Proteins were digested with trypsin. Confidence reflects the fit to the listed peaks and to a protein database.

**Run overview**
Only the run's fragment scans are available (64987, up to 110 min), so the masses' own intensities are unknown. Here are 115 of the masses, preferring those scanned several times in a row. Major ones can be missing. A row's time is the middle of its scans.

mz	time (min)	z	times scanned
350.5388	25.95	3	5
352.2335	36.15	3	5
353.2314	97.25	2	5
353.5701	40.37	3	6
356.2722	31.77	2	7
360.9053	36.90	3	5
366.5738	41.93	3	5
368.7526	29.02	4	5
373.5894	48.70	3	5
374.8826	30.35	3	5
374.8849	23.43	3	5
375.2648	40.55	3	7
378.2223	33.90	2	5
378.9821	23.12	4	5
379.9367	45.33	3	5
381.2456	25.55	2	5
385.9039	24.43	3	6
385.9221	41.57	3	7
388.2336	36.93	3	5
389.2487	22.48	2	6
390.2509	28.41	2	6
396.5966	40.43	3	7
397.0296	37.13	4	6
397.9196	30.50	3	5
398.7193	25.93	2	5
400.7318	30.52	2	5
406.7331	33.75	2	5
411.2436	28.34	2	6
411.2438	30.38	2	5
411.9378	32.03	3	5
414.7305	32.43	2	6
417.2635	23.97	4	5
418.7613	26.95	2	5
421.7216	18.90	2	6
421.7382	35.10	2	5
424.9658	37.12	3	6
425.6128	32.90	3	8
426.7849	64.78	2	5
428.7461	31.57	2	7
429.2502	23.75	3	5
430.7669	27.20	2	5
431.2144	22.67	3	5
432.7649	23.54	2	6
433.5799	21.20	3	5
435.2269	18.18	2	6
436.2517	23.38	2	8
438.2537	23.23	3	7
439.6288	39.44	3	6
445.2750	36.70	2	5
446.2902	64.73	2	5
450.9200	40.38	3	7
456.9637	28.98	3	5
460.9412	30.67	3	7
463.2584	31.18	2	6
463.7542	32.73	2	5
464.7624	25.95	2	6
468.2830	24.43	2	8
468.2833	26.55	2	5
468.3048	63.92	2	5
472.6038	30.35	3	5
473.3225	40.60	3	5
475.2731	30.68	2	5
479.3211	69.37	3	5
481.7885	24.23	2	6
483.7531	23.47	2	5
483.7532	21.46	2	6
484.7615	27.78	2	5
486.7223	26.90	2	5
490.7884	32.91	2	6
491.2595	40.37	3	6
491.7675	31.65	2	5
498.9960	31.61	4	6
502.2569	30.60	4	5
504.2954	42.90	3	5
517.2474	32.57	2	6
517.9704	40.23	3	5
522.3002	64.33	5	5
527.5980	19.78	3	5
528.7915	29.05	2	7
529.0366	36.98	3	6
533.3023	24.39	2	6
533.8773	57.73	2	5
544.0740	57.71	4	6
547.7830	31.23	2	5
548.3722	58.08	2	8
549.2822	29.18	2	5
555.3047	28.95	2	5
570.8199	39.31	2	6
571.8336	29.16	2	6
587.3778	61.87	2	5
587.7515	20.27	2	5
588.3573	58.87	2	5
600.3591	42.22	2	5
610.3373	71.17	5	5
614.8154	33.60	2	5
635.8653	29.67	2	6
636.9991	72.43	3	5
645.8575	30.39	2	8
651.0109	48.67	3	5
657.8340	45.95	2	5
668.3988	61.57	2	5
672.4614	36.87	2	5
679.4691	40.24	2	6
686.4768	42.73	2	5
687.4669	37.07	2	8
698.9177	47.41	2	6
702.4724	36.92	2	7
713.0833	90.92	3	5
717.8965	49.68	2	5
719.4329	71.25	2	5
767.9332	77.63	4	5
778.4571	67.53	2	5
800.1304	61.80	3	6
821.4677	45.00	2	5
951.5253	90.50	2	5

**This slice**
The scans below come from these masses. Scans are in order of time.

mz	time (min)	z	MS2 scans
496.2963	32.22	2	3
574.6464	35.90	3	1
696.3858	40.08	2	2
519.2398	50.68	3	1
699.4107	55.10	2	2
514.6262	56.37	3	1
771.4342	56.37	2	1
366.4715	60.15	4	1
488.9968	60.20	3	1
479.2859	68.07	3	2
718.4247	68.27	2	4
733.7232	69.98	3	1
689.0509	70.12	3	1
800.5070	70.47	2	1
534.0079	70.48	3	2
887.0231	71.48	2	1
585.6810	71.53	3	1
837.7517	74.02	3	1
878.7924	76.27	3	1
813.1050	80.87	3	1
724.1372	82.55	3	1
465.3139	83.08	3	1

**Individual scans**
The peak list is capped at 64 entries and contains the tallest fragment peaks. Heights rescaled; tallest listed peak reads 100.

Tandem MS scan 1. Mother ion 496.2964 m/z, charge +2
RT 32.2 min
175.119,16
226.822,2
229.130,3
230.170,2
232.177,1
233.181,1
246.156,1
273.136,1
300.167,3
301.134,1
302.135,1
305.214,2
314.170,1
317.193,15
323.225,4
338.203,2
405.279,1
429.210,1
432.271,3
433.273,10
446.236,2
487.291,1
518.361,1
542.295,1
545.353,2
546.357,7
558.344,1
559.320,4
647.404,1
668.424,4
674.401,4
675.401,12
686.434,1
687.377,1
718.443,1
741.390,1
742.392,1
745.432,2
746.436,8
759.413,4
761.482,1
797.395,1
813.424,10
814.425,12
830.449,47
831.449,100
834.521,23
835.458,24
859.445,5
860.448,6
Interpreted peaks:
  175.119 y1
  317.193 y3
  675.401 b4
  433.273 b2
  746.436 b5
  546.357 b3
  559.320 y5
  229.130 y2-NH3
  300.167 y3-NH3
  446.236 y4
  305.214 tag ion
  647.404 a4
  314.170 LEA internal
  718.443 a5
  405.279 a2
  542.295 y5-NH3
  246.156 y2
  487.291 p-H2O++
  518.361 a3
  429.210 y4-NH3
Rank 1: (tmtpro)-AGLEAAR (95%)

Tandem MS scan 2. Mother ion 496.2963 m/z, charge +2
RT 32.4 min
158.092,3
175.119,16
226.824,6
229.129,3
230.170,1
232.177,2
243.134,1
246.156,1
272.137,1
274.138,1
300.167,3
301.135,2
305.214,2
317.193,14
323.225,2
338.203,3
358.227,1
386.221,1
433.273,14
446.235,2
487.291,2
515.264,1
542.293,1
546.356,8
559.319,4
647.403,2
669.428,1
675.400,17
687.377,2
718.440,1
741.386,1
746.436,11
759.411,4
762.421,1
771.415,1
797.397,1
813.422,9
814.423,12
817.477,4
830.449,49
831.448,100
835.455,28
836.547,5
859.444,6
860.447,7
The same precursor as scan 1 and at about the same time. The peaks in common include that scan's b3, b4, b5, y1, y2, y3, y4 and y5.
Interpreted peaks:
  675.400 b4
  175.119 y1
  317.193 y3
  433.273 b2
  746.436 b5
  546.356 b3
  817.477 b6
  559.319 y5
  158.092 y1-NH3
  300.167 y3-NH3
  229.129 y2-NH3
  446.235 y4
  305.214 tag ion
  647.403 a4
  487.291 p-H2O++
  246.156 y2
  542.293 y5-NH3
  718.440 a5
Rank 1: (tmtpro)-AGLEAAR (98%)

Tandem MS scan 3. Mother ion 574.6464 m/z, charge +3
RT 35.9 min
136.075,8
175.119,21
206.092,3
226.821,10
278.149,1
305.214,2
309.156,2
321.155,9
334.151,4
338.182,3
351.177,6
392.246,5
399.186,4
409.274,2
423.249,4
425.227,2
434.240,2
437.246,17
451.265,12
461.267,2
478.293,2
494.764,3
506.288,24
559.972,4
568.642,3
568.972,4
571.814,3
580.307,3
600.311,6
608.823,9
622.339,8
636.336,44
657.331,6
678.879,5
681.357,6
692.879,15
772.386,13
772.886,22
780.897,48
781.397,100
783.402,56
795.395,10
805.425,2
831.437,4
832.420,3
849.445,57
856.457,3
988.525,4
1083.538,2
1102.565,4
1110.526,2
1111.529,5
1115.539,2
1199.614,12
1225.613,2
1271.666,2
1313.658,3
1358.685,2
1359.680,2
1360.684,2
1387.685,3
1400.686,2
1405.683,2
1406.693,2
Interpreted peaks:
  849.445 y7
  636.336 b9++
  506.288 b2
  175.119 y1
  437.246 b5++
  692.879 b10++
  451.265 y3
  1199.614 y10-NH3
  608.823 y10++
  321.155 y2-NH3
  136.075 imm Y
  681.357 y5
  600.311 y10-NH3++
  657.331 y11-NH3++
  392.246 b1
  988.525 y8-NH3
  1102.565 y9-NH3
  399.186 PATE internal
  568.972 p-NH3+++
  831.437 y7-H2O
  571.814 b8++
  856.457 b5-NH3
  580.307 y4
  568.642 p-H2O+++
  338.182 y2
  832.420 y7-NH3
  1313.658 y11-NH3
  494.764 y8-NH3++
  478.293 a2
  425.227 y7++
  434.240 y3-NH3
  305.214 tag ion
  1271.666 b9
Rank 1: (tmtpro)-SNPNRPATEIYR (99%)

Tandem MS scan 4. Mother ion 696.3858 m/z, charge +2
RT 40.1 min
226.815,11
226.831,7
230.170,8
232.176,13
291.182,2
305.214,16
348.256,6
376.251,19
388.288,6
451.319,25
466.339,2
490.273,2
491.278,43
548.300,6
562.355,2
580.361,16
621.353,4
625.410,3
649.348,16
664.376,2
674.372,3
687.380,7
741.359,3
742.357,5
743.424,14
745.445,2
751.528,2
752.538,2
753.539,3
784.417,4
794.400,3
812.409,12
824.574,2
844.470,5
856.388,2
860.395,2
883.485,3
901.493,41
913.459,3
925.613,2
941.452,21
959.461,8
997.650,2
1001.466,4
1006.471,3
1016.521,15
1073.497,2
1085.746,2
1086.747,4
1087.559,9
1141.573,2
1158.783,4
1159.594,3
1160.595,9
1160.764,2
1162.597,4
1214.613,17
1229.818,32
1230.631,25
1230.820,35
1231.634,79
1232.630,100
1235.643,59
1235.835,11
Interpreted peaks:
  491.278 b2
  901.493 y5
  451.319 y1
  941.452 b6
  376.251 b1
  649.348 b4
  305.214 tag ion
  580.361 y2
  1016.521 y6
  743.424 y3
  812.409 b5
  687.380 p-H2O++
  348.256 a1
  548.300 b3
  844.470 y4
  621.353 a4
  784.417 a5
  913.459 a6
  794.400 b5-H2O
  883.485 y5-H2O
  562.355 y2-H2O
Rank 1: (tmtpro)-ADGTYEK(tmtpro) (99%)

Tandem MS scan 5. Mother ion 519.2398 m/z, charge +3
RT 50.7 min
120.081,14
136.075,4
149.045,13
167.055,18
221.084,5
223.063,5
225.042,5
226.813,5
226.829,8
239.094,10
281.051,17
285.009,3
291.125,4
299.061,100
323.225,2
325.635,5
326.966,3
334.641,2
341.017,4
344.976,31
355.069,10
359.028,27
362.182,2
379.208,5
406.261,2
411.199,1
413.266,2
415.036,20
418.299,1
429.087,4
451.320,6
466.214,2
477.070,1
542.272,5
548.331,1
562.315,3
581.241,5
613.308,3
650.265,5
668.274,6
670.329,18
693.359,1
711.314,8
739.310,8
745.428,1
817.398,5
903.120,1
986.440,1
Interpreted peaks:
  670.329 y6
  120.081 imm F
  711.314 a7
  739.310 b7
  668.274 b6
  817.398 y7
  581.241 b5
  379.208 y3
  542.272 y4
  650.265 b6-H2O
  325.635 b6-H2O++
  291.125 b5++
  136.075 imm Y
  613.308 y5
  334.641 b6++
  362.182 y3-NH3
  466.214 b4
Rank 1: RHGDDSAFGAYFGR (99%)

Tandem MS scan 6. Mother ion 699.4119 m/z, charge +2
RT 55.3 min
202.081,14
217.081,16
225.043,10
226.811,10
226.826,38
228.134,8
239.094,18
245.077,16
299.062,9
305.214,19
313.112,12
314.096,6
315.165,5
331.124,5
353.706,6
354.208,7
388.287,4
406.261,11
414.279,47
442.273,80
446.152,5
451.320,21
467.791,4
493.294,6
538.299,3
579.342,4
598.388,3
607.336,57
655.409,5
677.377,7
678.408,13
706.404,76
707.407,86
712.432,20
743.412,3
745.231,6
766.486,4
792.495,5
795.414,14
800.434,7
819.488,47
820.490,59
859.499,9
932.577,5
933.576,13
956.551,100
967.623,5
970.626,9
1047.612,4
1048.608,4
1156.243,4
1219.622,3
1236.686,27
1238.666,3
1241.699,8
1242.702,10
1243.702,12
Interpreted peaks:
  956.551 y6
  442.273 b1
  414.279 a1
  451.320 y1
  712.432 y4
  305.214 tag ion
  859.499 y5
  800.434 b5
  655.409 y3
  598.388 y2
  743.412 b4
Rank 1: (tmtpro)-HPFGGFK(tmtpro) (99%)
Likely co-fragmented peptide: (tmtpro)-TSNVLINSED/2 at m/z 698.37, with b2 493.294, b3 607.336, b4 706.404, b5 819.488, b6 932.577

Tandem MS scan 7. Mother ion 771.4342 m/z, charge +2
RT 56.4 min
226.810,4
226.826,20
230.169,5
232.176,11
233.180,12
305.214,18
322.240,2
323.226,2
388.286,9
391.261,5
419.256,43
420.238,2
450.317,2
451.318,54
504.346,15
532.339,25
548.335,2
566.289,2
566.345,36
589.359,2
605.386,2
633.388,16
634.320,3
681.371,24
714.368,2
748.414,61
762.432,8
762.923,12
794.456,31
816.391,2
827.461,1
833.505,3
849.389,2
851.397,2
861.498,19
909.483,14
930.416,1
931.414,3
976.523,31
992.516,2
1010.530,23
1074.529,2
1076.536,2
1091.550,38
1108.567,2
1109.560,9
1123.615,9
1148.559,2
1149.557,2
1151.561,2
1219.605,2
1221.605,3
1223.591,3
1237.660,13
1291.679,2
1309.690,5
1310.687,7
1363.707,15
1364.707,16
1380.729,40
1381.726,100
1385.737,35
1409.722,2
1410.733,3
Interpreted peaks:
  748.414 b4
  451.318 y1
  419.256 b1
  1091.550 b7
  566.345 y2
  794.456 y4
  976.523 b6
  532.339 b2
  681.371 y3
  1010.530 y6
  861.498 b5
  305.214 tag ion
  633.388 b3
  504.346 a2
  909.483 y5
  762.923 p-NH3++
  1123.615 y7
  762.432 p-H2O++
  391.261 a1
  833.505 a5
  1074.529 b7-NH3
  548.335 y2-H2O
  992.516 y6-H2O
Rank 1: (tmtpro)-NITDIDDK(tmtpro) (99%)

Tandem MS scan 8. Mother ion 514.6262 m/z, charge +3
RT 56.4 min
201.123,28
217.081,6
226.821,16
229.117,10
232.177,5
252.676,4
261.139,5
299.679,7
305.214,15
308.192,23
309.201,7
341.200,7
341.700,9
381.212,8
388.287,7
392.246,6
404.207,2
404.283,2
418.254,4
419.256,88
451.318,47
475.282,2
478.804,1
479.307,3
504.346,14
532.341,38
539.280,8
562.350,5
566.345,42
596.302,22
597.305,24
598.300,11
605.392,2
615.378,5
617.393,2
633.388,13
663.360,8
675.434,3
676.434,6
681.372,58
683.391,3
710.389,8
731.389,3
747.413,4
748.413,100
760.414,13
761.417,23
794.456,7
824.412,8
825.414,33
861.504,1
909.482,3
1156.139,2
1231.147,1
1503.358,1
The same neutral mass as scan 7, in a different charge state and at about the same time. The peaks in common include scan 7's b3, b4, b5, y1, y2, y3, y4 and y5.
Interpreted peaks:
  748.413 b4
  419.256 b1
  681.372 y3
  451.318 y1
  566.345 y2
  532.341 b2
  201.123 DI-CO internal
  305.214 tag ion
  504.346 a2
  633.388 b3
  229.117 DI internal
  663.360 y3-H2O
  794.456 y4
  217.081 TD internal
  615.378 b3-H2O
  731.389 b4-NH3
  909.482 y5
  605.392 a3
  861.504 b5
Rank 1: (tmtpro)-NITDIDDK(tmtpro) (99%)

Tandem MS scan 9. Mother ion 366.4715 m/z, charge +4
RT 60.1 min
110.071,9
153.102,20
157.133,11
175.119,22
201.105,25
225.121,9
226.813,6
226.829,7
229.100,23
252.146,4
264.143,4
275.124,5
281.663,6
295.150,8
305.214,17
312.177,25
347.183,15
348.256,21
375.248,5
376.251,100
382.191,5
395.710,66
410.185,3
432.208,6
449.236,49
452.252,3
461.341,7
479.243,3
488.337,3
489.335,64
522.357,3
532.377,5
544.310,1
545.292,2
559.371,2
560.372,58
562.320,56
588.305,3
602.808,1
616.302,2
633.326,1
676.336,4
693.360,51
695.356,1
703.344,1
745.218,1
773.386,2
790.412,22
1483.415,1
Interpreted peaks:
  376.251 b1
  395.710 y6++
  489.335 b2
  560.372 b3
  562.320 y4
  693.360 y5
  449.236 y3
  312.177 y2
  201.105 PM-CO internal
  229.100 PM internal
  175.119 y1
  790.412 y6
  348.256 a1
  305.214 tag ion
  347.183 y5++
  110.071 imm H
  225.121 y3++
  295.150 y2-NH3
  461.341 a2
  281.663 y4++
  432.208 y3-NH3
  275.124 HH internal
  532.377 a3
  382.191 MIH internal
  676.336 y5-NH3
  264.143 y6+++
  479.243 PMIH internal
  452.252 y7++
  773.386 y6-NH3
  545.292 y4-NH3
  616.302 PMIHH internal
  544.310 y9++
Rank 1: (tmtpro)-ALALPMIHHR (99%)

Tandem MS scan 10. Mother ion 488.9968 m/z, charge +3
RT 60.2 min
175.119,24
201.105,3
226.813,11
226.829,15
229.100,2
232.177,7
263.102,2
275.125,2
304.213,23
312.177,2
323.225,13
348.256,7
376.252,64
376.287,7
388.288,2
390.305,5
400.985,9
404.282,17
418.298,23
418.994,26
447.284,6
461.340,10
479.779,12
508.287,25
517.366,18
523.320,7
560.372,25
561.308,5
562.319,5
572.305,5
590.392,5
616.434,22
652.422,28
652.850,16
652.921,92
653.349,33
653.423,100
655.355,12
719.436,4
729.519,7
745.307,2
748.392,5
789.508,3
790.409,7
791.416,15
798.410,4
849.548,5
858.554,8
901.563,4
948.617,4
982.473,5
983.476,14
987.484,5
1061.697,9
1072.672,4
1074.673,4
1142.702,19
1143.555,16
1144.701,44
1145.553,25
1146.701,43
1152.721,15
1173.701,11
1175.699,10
Interpreted peaks:
  175.119 y1
  304.213 y2++
  616.434 b3
  517.366 b2
  404.282 b1
  1061.697 y6
  858.554 b5
  376.287 a1
  729.519 b4
  590.392 y2-NH3
  849.548 y4
  719.436 y3-NH3
  948.617 y5
Rank 1: (tmtpro)-VLVIEK(tmtpro)R (99%)

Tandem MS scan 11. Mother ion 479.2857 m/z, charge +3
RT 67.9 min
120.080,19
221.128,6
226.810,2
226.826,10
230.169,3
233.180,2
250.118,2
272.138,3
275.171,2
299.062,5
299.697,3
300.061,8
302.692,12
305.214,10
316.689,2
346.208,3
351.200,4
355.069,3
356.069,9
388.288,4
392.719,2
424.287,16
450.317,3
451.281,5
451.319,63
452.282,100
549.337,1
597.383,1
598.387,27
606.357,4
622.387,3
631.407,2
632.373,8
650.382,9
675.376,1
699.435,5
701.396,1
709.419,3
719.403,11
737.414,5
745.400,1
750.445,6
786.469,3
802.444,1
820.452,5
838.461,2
Interpreted peaks:
  452.282 b1
  451.319 y1
  598.387 y2
  120.080 imm F
  424.287 a1
  719.403 b4-H2O
  305.214 tag ion
  650.382 b3
  632.373 b3-H2O
  699.435 y3
  820.452 b5-H2O
  737.414 b4
  786.469 y4
  709.419 a4
  299.697 y2++
  622.387 a3
  838.461 b5
  549.337 b2
Rank 1: (tmtpro)-FPTSTFK(tmtpro) (99%)

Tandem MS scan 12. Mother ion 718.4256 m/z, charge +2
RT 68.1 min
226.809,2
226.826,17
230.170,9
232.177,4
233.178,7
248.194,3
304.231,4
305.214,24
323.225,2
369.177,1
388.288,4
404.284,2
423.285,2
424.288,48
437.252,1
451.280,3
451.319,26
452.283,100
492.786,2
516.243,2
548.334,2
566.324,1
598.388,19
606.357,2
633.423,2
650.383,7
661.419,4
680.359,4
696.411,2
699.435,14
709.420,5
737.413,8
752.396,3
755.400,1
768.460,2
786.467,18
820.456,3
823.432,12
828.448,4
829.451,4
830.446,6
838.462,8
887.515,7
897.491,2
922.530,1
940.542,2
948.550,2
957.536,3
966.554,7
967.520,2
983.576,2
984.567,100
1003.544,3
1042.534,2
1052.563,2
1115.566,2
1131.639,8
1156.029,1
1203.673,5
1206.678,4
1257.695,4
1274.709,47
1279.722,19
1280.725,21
Same neutral mass as scan 11, in a different charge state and at about the same time. Shared peaks include scan 11's b1, b3, b4, b5, y1, y2, y3 and y4.
Interpreted peaks:
  452.283 b1
  984.567 y6
  424.288 a1
  451.319 y1
  305.214 tag ion
  598.388 y2
  786.467 y4
  699.435 y3
  737.413 b4
  838.462 b5
  887.515 y5
  650.383 b3
  966.554 y6-H2O
  709.420 p-H2O++
  820.456 b5-H2O
  492.786 y6++
  768.460 y4-H2O
  967.520 b6-H2O
Rank 1: (tmtpro)-FPTSTFK(tmtpro) (99%)

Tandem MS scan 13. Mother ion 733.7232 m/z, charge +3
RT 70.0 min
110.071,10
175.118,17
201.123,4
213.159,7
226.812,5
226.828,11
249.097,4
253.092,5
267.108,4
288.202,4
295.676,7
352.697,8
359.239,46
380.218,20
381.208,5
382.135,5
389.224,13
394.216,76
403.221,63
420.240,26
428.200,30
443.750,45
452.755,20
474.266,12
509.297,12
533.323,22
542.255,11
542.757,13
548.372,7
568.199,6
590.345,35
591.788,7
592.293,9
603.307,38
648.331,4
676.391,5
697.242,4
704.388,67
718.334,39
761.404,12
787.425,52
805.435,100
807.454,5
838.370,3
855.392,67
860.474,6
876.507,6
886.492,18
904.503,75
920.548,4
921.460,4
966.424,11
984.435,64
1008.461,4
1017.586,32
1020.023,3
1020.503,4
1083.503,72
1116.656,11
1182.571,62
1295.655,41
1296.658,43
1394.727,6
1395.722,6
Interpreted peaks:
  805.435 b5
  904.503 b6
  1083.503 y9
  855.392 y7
  704.388 b4
  984.435 y8
  1182.571 y10
  787.425 b5-H2O
  359.239 y3
  1296.658 y11 M+1
  1295.655 y11
  718.334 y6
  603.307 y5
  590.345 b3
  1017.586 b7
  428.200 y7++
  420.240 b1
  533.323 b2
  886.492 b6-H2O
  175.118 y1
  542.757 y9++ M+1
  474.266 y4
  966.424 y8-H2O
  1116.656 b8
  542.255 y9++
  110.071 imm H
  592.293 y10++ M+1
  591.788 y10++
  213.159 VI internal
  876.507 a6
  1395.722 y12 M+1
  1394.727 y12
  676.391 a4
  253.092 HD internal
  382.135 EHD internal
  249.097 EH-H2O internal
  267.108 EH internal
  288.202 y2
  201.123 TV internal
  648.331 y11++
  838.370 y7-NH3
Rank 1: (tmtpro)-DLGNTVIVVEHDEDAIR (99%)

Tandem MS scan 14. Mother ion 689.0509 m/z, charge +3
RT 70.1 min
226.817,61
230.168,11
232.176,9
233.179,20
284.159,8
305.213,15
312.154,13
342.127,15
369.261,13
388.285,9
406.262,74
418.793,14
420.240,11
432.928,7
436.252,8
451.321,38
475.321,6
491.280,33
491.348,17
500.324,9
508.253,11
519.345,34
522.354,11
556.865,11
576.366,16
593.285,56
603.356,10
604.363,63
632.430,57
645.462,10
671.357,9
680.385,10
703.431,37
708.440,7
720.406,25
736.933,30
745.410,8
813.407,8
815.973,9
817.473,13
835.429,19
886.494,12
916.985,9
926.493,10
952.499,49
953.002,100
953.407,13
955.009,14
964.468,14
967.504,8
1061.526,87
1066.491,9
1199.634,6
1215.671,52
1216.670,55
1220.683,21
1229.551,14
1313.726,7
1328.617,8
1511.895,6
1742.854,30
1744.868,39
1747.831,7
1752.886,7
Interpreted peaks:
  593.285 y4
  736.933 b8++
  305.213 tag ion
  418.793 b2++
  1229.551 y10
  369.261 b1++
  953.407 y8
  556.865 b4++
  1066.491 y9
  500.324 b3++
  1328.617 y11
Rank 1: (tmtpro)-K(tmtpro)VYLSSADWMTR (90%)
Likely co-fragmented peptide: (tmtpro)-DAIVNSTPEDIVMTTR/3 at m/z 689.36, with y4 508.253, b4 703.431, y6 720.406, b5 817.473, y7 835.429, y8 964.468, y9 1061.526

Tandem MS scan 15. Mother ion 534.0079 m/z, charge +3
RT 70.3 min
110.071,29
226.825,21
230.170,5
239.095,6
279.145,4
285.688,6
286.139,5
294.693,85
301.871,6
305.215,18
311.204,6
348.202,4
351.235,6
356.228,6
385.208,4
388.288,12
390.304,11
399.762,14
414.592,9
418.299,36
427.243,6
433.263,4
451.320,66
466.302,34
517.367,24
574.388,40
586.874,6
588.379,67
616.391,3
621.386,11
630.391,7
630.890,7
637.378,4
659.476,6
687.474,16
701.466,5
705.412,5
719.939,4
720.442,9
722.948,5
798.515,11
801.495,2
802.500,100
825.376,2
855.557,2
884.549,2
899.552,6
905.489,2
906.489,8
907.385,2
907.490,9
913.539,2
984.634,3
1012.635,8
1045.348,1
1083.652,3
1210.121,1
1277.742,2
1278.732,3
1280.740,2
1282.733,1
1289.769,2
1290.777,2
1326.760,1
Interpreted peaks:
  802.500 b5
  294.693 y2++
  588.379 y2
  451.320 y1
  574.388 b3
  418.299 b1
  110.071 imm H
  517.367 b2
  305.215 tag ion
  687.474 b4
  399.762 y4++
  390.304 a1
  798.515 y4
  1012.635 b7
  659.476 a4
  899.552 b6
  351.235 y3++
  701.466 y3
  286.139 GLD internal
  385.208 VGLD internal
  348.202 PIH internal
  1083.652 y7
  913.539 y5
Rank 1: (tmtpro)-LVGLDPIHK(tmtpro) (99%)

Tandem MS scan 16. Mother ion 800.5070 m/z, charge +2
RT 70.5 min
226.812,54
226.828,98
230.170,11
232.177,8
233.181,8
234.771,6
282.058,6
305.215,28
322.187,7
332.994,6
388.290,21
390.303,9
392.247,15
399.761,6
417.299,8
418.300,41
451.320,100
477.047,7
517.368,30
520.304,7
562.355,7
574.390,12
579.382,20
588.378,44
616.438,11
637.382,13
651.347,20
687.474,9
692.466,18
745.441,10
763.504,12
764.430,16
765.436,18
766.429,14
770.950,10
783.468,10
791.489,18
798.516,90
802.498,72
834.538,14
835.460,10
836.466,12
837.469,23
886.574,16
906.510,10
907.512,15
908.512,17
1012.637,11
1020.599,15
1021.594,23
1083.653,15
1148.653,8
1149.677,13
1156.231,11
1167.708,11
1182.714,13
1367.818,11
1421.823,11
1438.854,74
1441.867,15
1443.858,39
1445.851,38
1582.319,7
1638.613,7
Same neutral mass as scan 15, at another charge and at about the same time. The peaks in common include scan 15's b4, b5, b7, y1, y2, y4, y4++ and y7.
Interpreted peaks:
  451.320 y1
  798.516 y4
  802.498 b5
  588.378 y2
  418.300 b1
  517.368 b2
  305.215 tag ion
  1083.653 y7
  1182.714 y8
  574.390 b3
  1012.637 b7
  390.303 a1
  687.474 b4
  399.761 y4++
Rank 1: (tmtpro)-LVGLDPIHK(tmtpro) (99%)
Likely co-fragmented peptide: (tmtpro)-SQMLAALQK(tmtpro)/2 at m/z 799.48, with b2 520.304, y2 579.382, b3 651.347, y3 692.466, y4 763.504, b4 764.430, y5 834.538, b6 906.510

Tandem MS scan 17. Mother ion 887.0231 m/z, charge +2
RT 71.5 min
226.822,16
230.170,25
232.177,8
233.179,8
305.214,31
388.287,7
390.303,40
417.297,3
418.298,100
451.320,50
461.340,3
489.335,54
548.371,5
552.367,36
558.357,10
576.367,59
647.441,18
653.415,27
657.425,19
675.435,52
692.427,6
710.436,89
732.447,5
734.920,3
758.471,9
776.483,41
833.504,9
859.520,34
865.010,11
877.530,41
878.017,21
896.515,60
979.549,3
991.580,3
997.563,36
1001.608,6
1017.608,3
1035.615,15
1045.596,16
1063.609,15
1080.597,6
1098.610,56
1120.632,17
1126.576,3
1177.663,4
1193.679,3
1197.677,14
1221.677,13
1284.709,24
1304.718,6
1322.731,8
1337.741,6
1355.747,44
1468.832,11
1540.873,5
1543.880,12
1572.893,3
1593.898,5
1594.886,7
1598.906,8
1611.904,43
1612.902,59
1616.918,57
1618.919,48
Interpreted peaks:
  418.298 b1
  710.436 y4
  896.515 y5
  576.367 b3
  1098.610 y7
  489.335 b2
  675.435 b4
  451.320 y1
  1355.747 y10
  877.530 b6
  776.483 b5
  390.303 a1
  997.563 y6
  552.367 y2
  859.520 b6-H2O
  305.214 tag ion
  653.415 y3
  1284.709 y9
  878.017 p-H2O++
  657.425 b4-H2O
  647.441 a4
  1120.632 b8
  1045.596 b7-H2O
  1063.609 b7
  1035.615 a7
  1197.677 y8
  1221.677 b9
  558.357 b3-H2O
  758.471 b5-H2O
  1322.731 b10
  1304.718 b10-H2O
  692.427 y4-H2O
  1080.597 y7-H2O
  1337.741 y10-H2O
  548.371 a3
  979.549 y6-H2O
  461.340 a2
  1193.679 a9
Rank 1: (tmtpro)-IASVTTWGTTK(tmtpro) (99%)

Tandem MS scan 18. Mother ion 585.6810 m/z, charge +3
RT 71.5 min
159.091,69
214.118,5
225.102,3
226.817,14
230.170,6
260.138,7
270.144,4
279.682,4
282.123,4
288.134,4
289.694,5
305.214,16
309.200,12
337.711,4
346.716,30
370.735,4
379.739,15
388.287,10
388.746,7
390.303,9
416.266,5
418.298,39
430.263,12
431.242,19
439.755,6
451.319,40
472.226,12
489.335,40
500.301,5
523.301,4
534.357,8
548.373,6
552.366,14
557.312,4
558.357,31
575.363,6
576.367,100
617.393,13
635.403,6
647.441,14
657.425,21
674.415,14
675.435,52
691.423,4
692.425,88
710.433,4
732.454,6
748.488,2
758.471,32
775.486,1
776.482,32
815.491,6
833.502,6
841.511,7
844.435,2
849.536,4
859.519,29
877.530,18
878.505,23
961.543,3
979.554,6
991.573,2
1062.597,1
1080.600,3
Relative to scan 17, the neutral mass is about 18.01 Da lighter. Shared peaks include scan 17's b1, b2, b3, b4, b5, b6, y1 and y2. Moved by the same mass: that scan's y3 to 635.403, y4 to 692.425, y5 to 878.505, y6 to 979.554, y7 to 1080.600.
Interpreted peaks:
  576.367 b3
  692.425 y4
  159.091 imm W
  675.435 b4
  489.335 b2
  451.319 y1
  418.298 b1
  758.471 b5-H2O
  776.482 b5
  558.357 b3-H2O
  346.716 y4++
  859.519 b6-H2O
  878.505 y5
  657.425 b4-H2O
  431.242 y5-NH3++
  877.530 b6
  305.214 tag ion
  647.441 a4
  552.366 y2
  674.415 y4-H2O
  617.393 y3-H2O
  309.200 y3-H2O++
  390.303 a1
  534.357 y2-H2O
  260.138 TW-CO internal
  635.403 y3
  979.554 y6
  439.755 y5++
  548.373 a3
  337.711 y4-H2O++
  849.536 a6
  288.134 TW internal
  961.543 y6-H2O
  1080.600 y7
  748.488 a5
  1062.597 y7-H2O
Rank 1: (tmtpro)-IASVTTWGT(-h2o)TK(tmtpro) (85%)

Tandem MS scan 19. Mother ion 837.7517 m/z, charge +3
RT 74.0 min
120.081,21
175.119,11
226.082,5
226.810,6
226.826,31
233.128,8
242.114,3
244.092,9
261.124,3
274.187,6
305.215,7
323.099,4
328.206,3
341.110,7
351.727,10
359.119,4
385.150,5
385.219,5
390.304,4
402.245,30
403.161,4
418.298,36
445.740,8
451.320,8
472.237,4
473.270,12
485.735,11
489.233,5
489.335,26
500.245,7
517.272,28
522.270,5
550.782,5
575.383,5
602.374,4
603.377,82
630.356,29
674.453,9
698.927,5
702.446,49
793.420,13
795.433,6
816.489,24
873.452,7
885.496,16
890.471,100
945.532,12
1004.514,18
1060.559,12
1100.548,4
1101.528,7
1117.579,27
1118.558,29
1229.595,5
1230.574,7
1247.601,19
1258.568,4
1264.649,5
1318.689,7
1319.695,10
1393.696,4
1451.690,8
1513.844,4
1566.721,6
Interpreted peaks:
  890.471 y7
  603.377 b3
  702.446 b4
  418.298 b1
  402.245 y3
  630.356 y5
  1118.558 y9
  517.272 y4
  1117.579 b8
  489.335 b2
  816.489 b5
  120.081 imm F
  1247.601 y10
  1004.514 y8
  793.420 y6
  1060.559 b7
  945.532 b6
  175.119 y1
  244.092 NE internal
  674.453 a4
  445.740 y7++
  233.128 PY-CO internal
  1451.690 y12
  500.245 y4-NH3
  1230.574 y10-NH3
  305.215 tag ion
  1101.528 y9-NH3
  873.452 y7-NH3
  341.110 NED-H2O internal
  1566.721 y13
  274.187 y2
  226.082 NE-H2O internal
  1229.595 y10-H2O
  575.383 a3
  550.782 y9-H2O++
  489.233 PYLD internal
  1264.649 b9
  385.219 y3-NH3
  390.304 a1
  1100.548 b8-NH3
  359.119 NED internal
  1393.696 b10
  261.124 PY internal
Rank 1: (tmtpro)-IANVNEDGFENNPYLDQVR (99%)

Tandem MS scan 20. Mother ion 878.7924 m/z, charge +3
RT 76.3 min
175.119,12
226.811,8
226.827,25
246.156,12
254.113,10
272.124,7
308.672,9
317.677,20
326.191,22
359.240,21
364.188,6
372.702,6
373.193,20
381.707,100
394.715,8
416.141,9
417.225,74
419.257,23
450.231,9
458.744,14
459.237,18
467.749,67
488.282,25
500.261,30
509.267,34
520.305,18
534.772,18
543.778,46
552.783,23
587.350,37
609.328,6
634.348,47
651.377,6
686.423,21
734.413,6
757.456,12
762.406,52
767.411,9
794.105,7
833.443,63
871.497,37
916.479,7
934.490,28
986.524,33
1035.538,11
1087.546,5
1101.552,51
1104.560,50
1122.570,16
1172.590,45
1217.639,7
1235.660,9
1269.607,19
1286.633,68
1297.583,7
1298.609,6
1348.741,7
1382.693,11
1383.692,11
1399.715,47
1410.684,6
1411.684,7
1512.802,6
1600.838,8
Interpreted peaks:
  1286.633 y12
  833.443 b5
  762.406 b4
  1101.552 y10
  1104.560 b8-H2O
  1399.715 y13
  634.348 b3
  1172.590 y11
  871.497 y8
  587.350 y5
  986.524 y9
  934.490 b6
  488.282 y4
  419.257 b1
  359.240 y3
  686.423 y6
  1269.607 y12-NH3
  520.305 b2
  1122.570 b8
  246.156 y2
  757.456 y7
  175.119 y1
  1383.692 y13-NH3 M+1
  1035.538 b7
  1382.693 y13-NH3
  1235.660 b9
  416.141 NADD internal
  1217.639 b9-H2O
  1348.741 b10
  916.479 b6-H2O
  1512.802 y14
  734.413 a4
Rank 1: (tmtpro)-NTNQATTSILNADDNAVVELAR (99%)

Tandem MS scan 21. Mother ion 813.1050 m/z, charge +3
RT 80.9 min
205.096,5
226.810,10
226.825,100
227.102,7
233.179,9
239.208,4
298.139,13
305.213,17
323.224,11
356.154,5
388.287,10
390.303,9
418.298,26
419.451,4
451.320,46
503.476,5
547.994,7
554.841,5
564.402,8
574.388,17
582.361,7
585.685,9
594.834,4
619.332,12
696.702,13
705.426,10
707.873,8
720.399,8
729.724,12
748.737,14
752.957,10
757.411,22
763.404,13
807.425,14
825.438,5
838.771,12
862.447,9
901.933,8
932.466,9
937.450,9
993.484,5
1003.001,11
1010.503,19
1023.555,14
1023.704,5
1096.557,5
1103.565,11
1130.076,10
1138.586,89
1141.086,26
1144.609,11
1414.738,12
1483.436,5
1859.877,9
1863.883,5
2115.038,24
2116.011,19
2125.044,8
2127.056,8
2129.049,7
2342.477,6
Interpreted peaks:
  451.320 y1
  418.298 b1
  1010.503 y17++
  305.213 tag ion
  574.388 b3
  1023.555 b7
  807.425 p-NH3+++
  1414.738 y11
  705.426 b4
  390.303 a1
  932.466 y15++
  564.402 y2
  707.873 y11++
Rank 1: (tmtpro)-IGVMFGNPETTTGGNALK(tmtpro) and a sodium ion in place of a proton (+21.982 Da), position not fixed by the fragments (40%)

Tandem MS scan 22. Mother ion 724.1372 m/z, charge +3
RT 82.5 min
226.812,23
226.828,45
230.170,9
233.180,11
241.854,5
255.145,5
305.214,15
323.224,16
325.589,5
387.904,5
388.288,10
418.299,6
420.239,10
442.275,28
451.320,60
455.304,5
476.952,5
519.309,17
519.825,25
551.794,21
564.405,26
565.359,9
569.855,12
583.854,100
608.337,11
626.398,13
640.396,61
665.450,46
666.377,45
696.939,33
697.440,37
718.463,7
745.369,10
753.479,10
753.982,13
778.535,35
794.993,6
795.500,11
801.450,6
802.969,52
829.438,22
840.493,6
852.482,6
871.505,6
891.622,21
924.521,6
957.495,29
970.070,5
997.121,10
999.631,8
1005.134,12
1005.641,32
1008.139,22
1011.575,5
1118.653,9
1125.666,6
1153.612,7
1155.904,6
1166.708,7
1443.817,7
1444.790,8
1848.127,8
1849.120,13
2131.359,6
Interpreted peaks:
  583.854 b5++
  640.396 b6++
  451.320 y1
  665.450 y3
  697.440 b7++ M+1
  778.535 y4
  696.939 b7++
  564.405 y2
  519.825 b4++
  891.622 y5
  305.214 tag ion
  753.982 b8++ M+1
  753.479 b8++
  718.463 p-NH3+++
  1166.708 b5
  794.993 b9-H2O++
  455.304 b3++
Rank 1: (tmtpro)-K(tmtpro)TAEQIILTLK(tmtpro) (99%)

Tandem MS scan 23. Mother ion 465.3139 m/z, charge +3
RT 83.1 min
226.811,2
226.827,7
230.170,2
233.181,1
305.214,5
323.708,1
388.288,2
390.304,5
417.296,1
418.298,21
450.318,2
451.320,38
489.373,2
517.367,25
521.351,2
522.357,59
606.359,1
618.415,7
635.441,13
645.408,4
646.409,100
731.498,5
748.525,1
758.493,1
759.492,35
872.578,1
Interpreted peaks:
  646.409 b3
  522.357 y2
  451.320 y1
  759.492 b4
  517.367 b2
  418.298 b1
  635.441 y3
  618.415 a3
  731.498 y4-NH3
  390.304 a1
  305.214 tag ion
  489.373 a2
  748.525 y4
  872.578 b5
Rank 1: (tmtpro)-LVEILAK(tmtpro) (95%)

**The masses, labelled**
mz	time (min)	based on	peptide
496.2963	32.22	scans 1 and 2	(tmtpro)-AGLEAAR
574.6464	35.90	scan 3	(tmtpro)-SNPNRPATEIYR
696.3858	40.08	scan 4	(tmtpro)-ADGTYEK(tmtpro)
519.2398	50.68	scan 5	RHGDDSAFGAYFGR
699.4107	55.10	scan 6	(tmtpro)-HPFGGFK(tmtpro)
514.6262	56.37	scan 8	(tmtpro)-NITDIDDK(tmtpro)
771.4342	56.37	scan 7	(tmtpro)-NITDIDDK(tmtpro)
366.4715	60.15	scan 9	(tmtpro)-ALALPMIHHR
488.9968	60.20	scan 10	(tmtpro)-VLVIEK(tmtpro)R
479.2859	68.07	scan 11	(tmtpro)-FPTSTFK(tmtpro)
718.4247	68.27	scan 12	(tmtpro)-FPTSTFK(tmtpro)
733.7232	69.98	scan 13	(tmtpro)-DLGNTVIVVEHDEDAIR
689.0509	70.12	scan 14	(tmtpro)-K(tmtpro)VYLSSADWMTR
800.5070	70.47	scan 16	(tmtpro)-LVGLDPIHK(tmtpro)
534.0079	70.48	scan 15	(tmtpro)-LVGLDPIHK(tmtpro)
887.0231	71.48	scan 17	(tmtpro)-IASVTTWGTTK(tmtpro)
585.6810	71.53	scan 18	(tmtpro)-IASVTTWGT(-h2o)TK(tmtpro)
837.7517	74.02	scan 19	(tmtpro)-IANVNEDGFENNPYLDQVR
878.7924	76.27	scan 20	(tmtpro)-NTNQATTSILNADDNAVVELAR
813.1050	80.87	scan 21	(tmtpro)-IGVMFGNPETTTGGNALK(tmtpro) with a sodium ion in place of a proton (+21.982 Da); the site is not settled (only a guess)
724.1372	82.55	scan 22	(tmtpro)-K(tmtpro)TAEQIILTLK(tmtpro)
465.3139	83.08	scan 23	(tmtpro)-LVEILAK(tmtpro)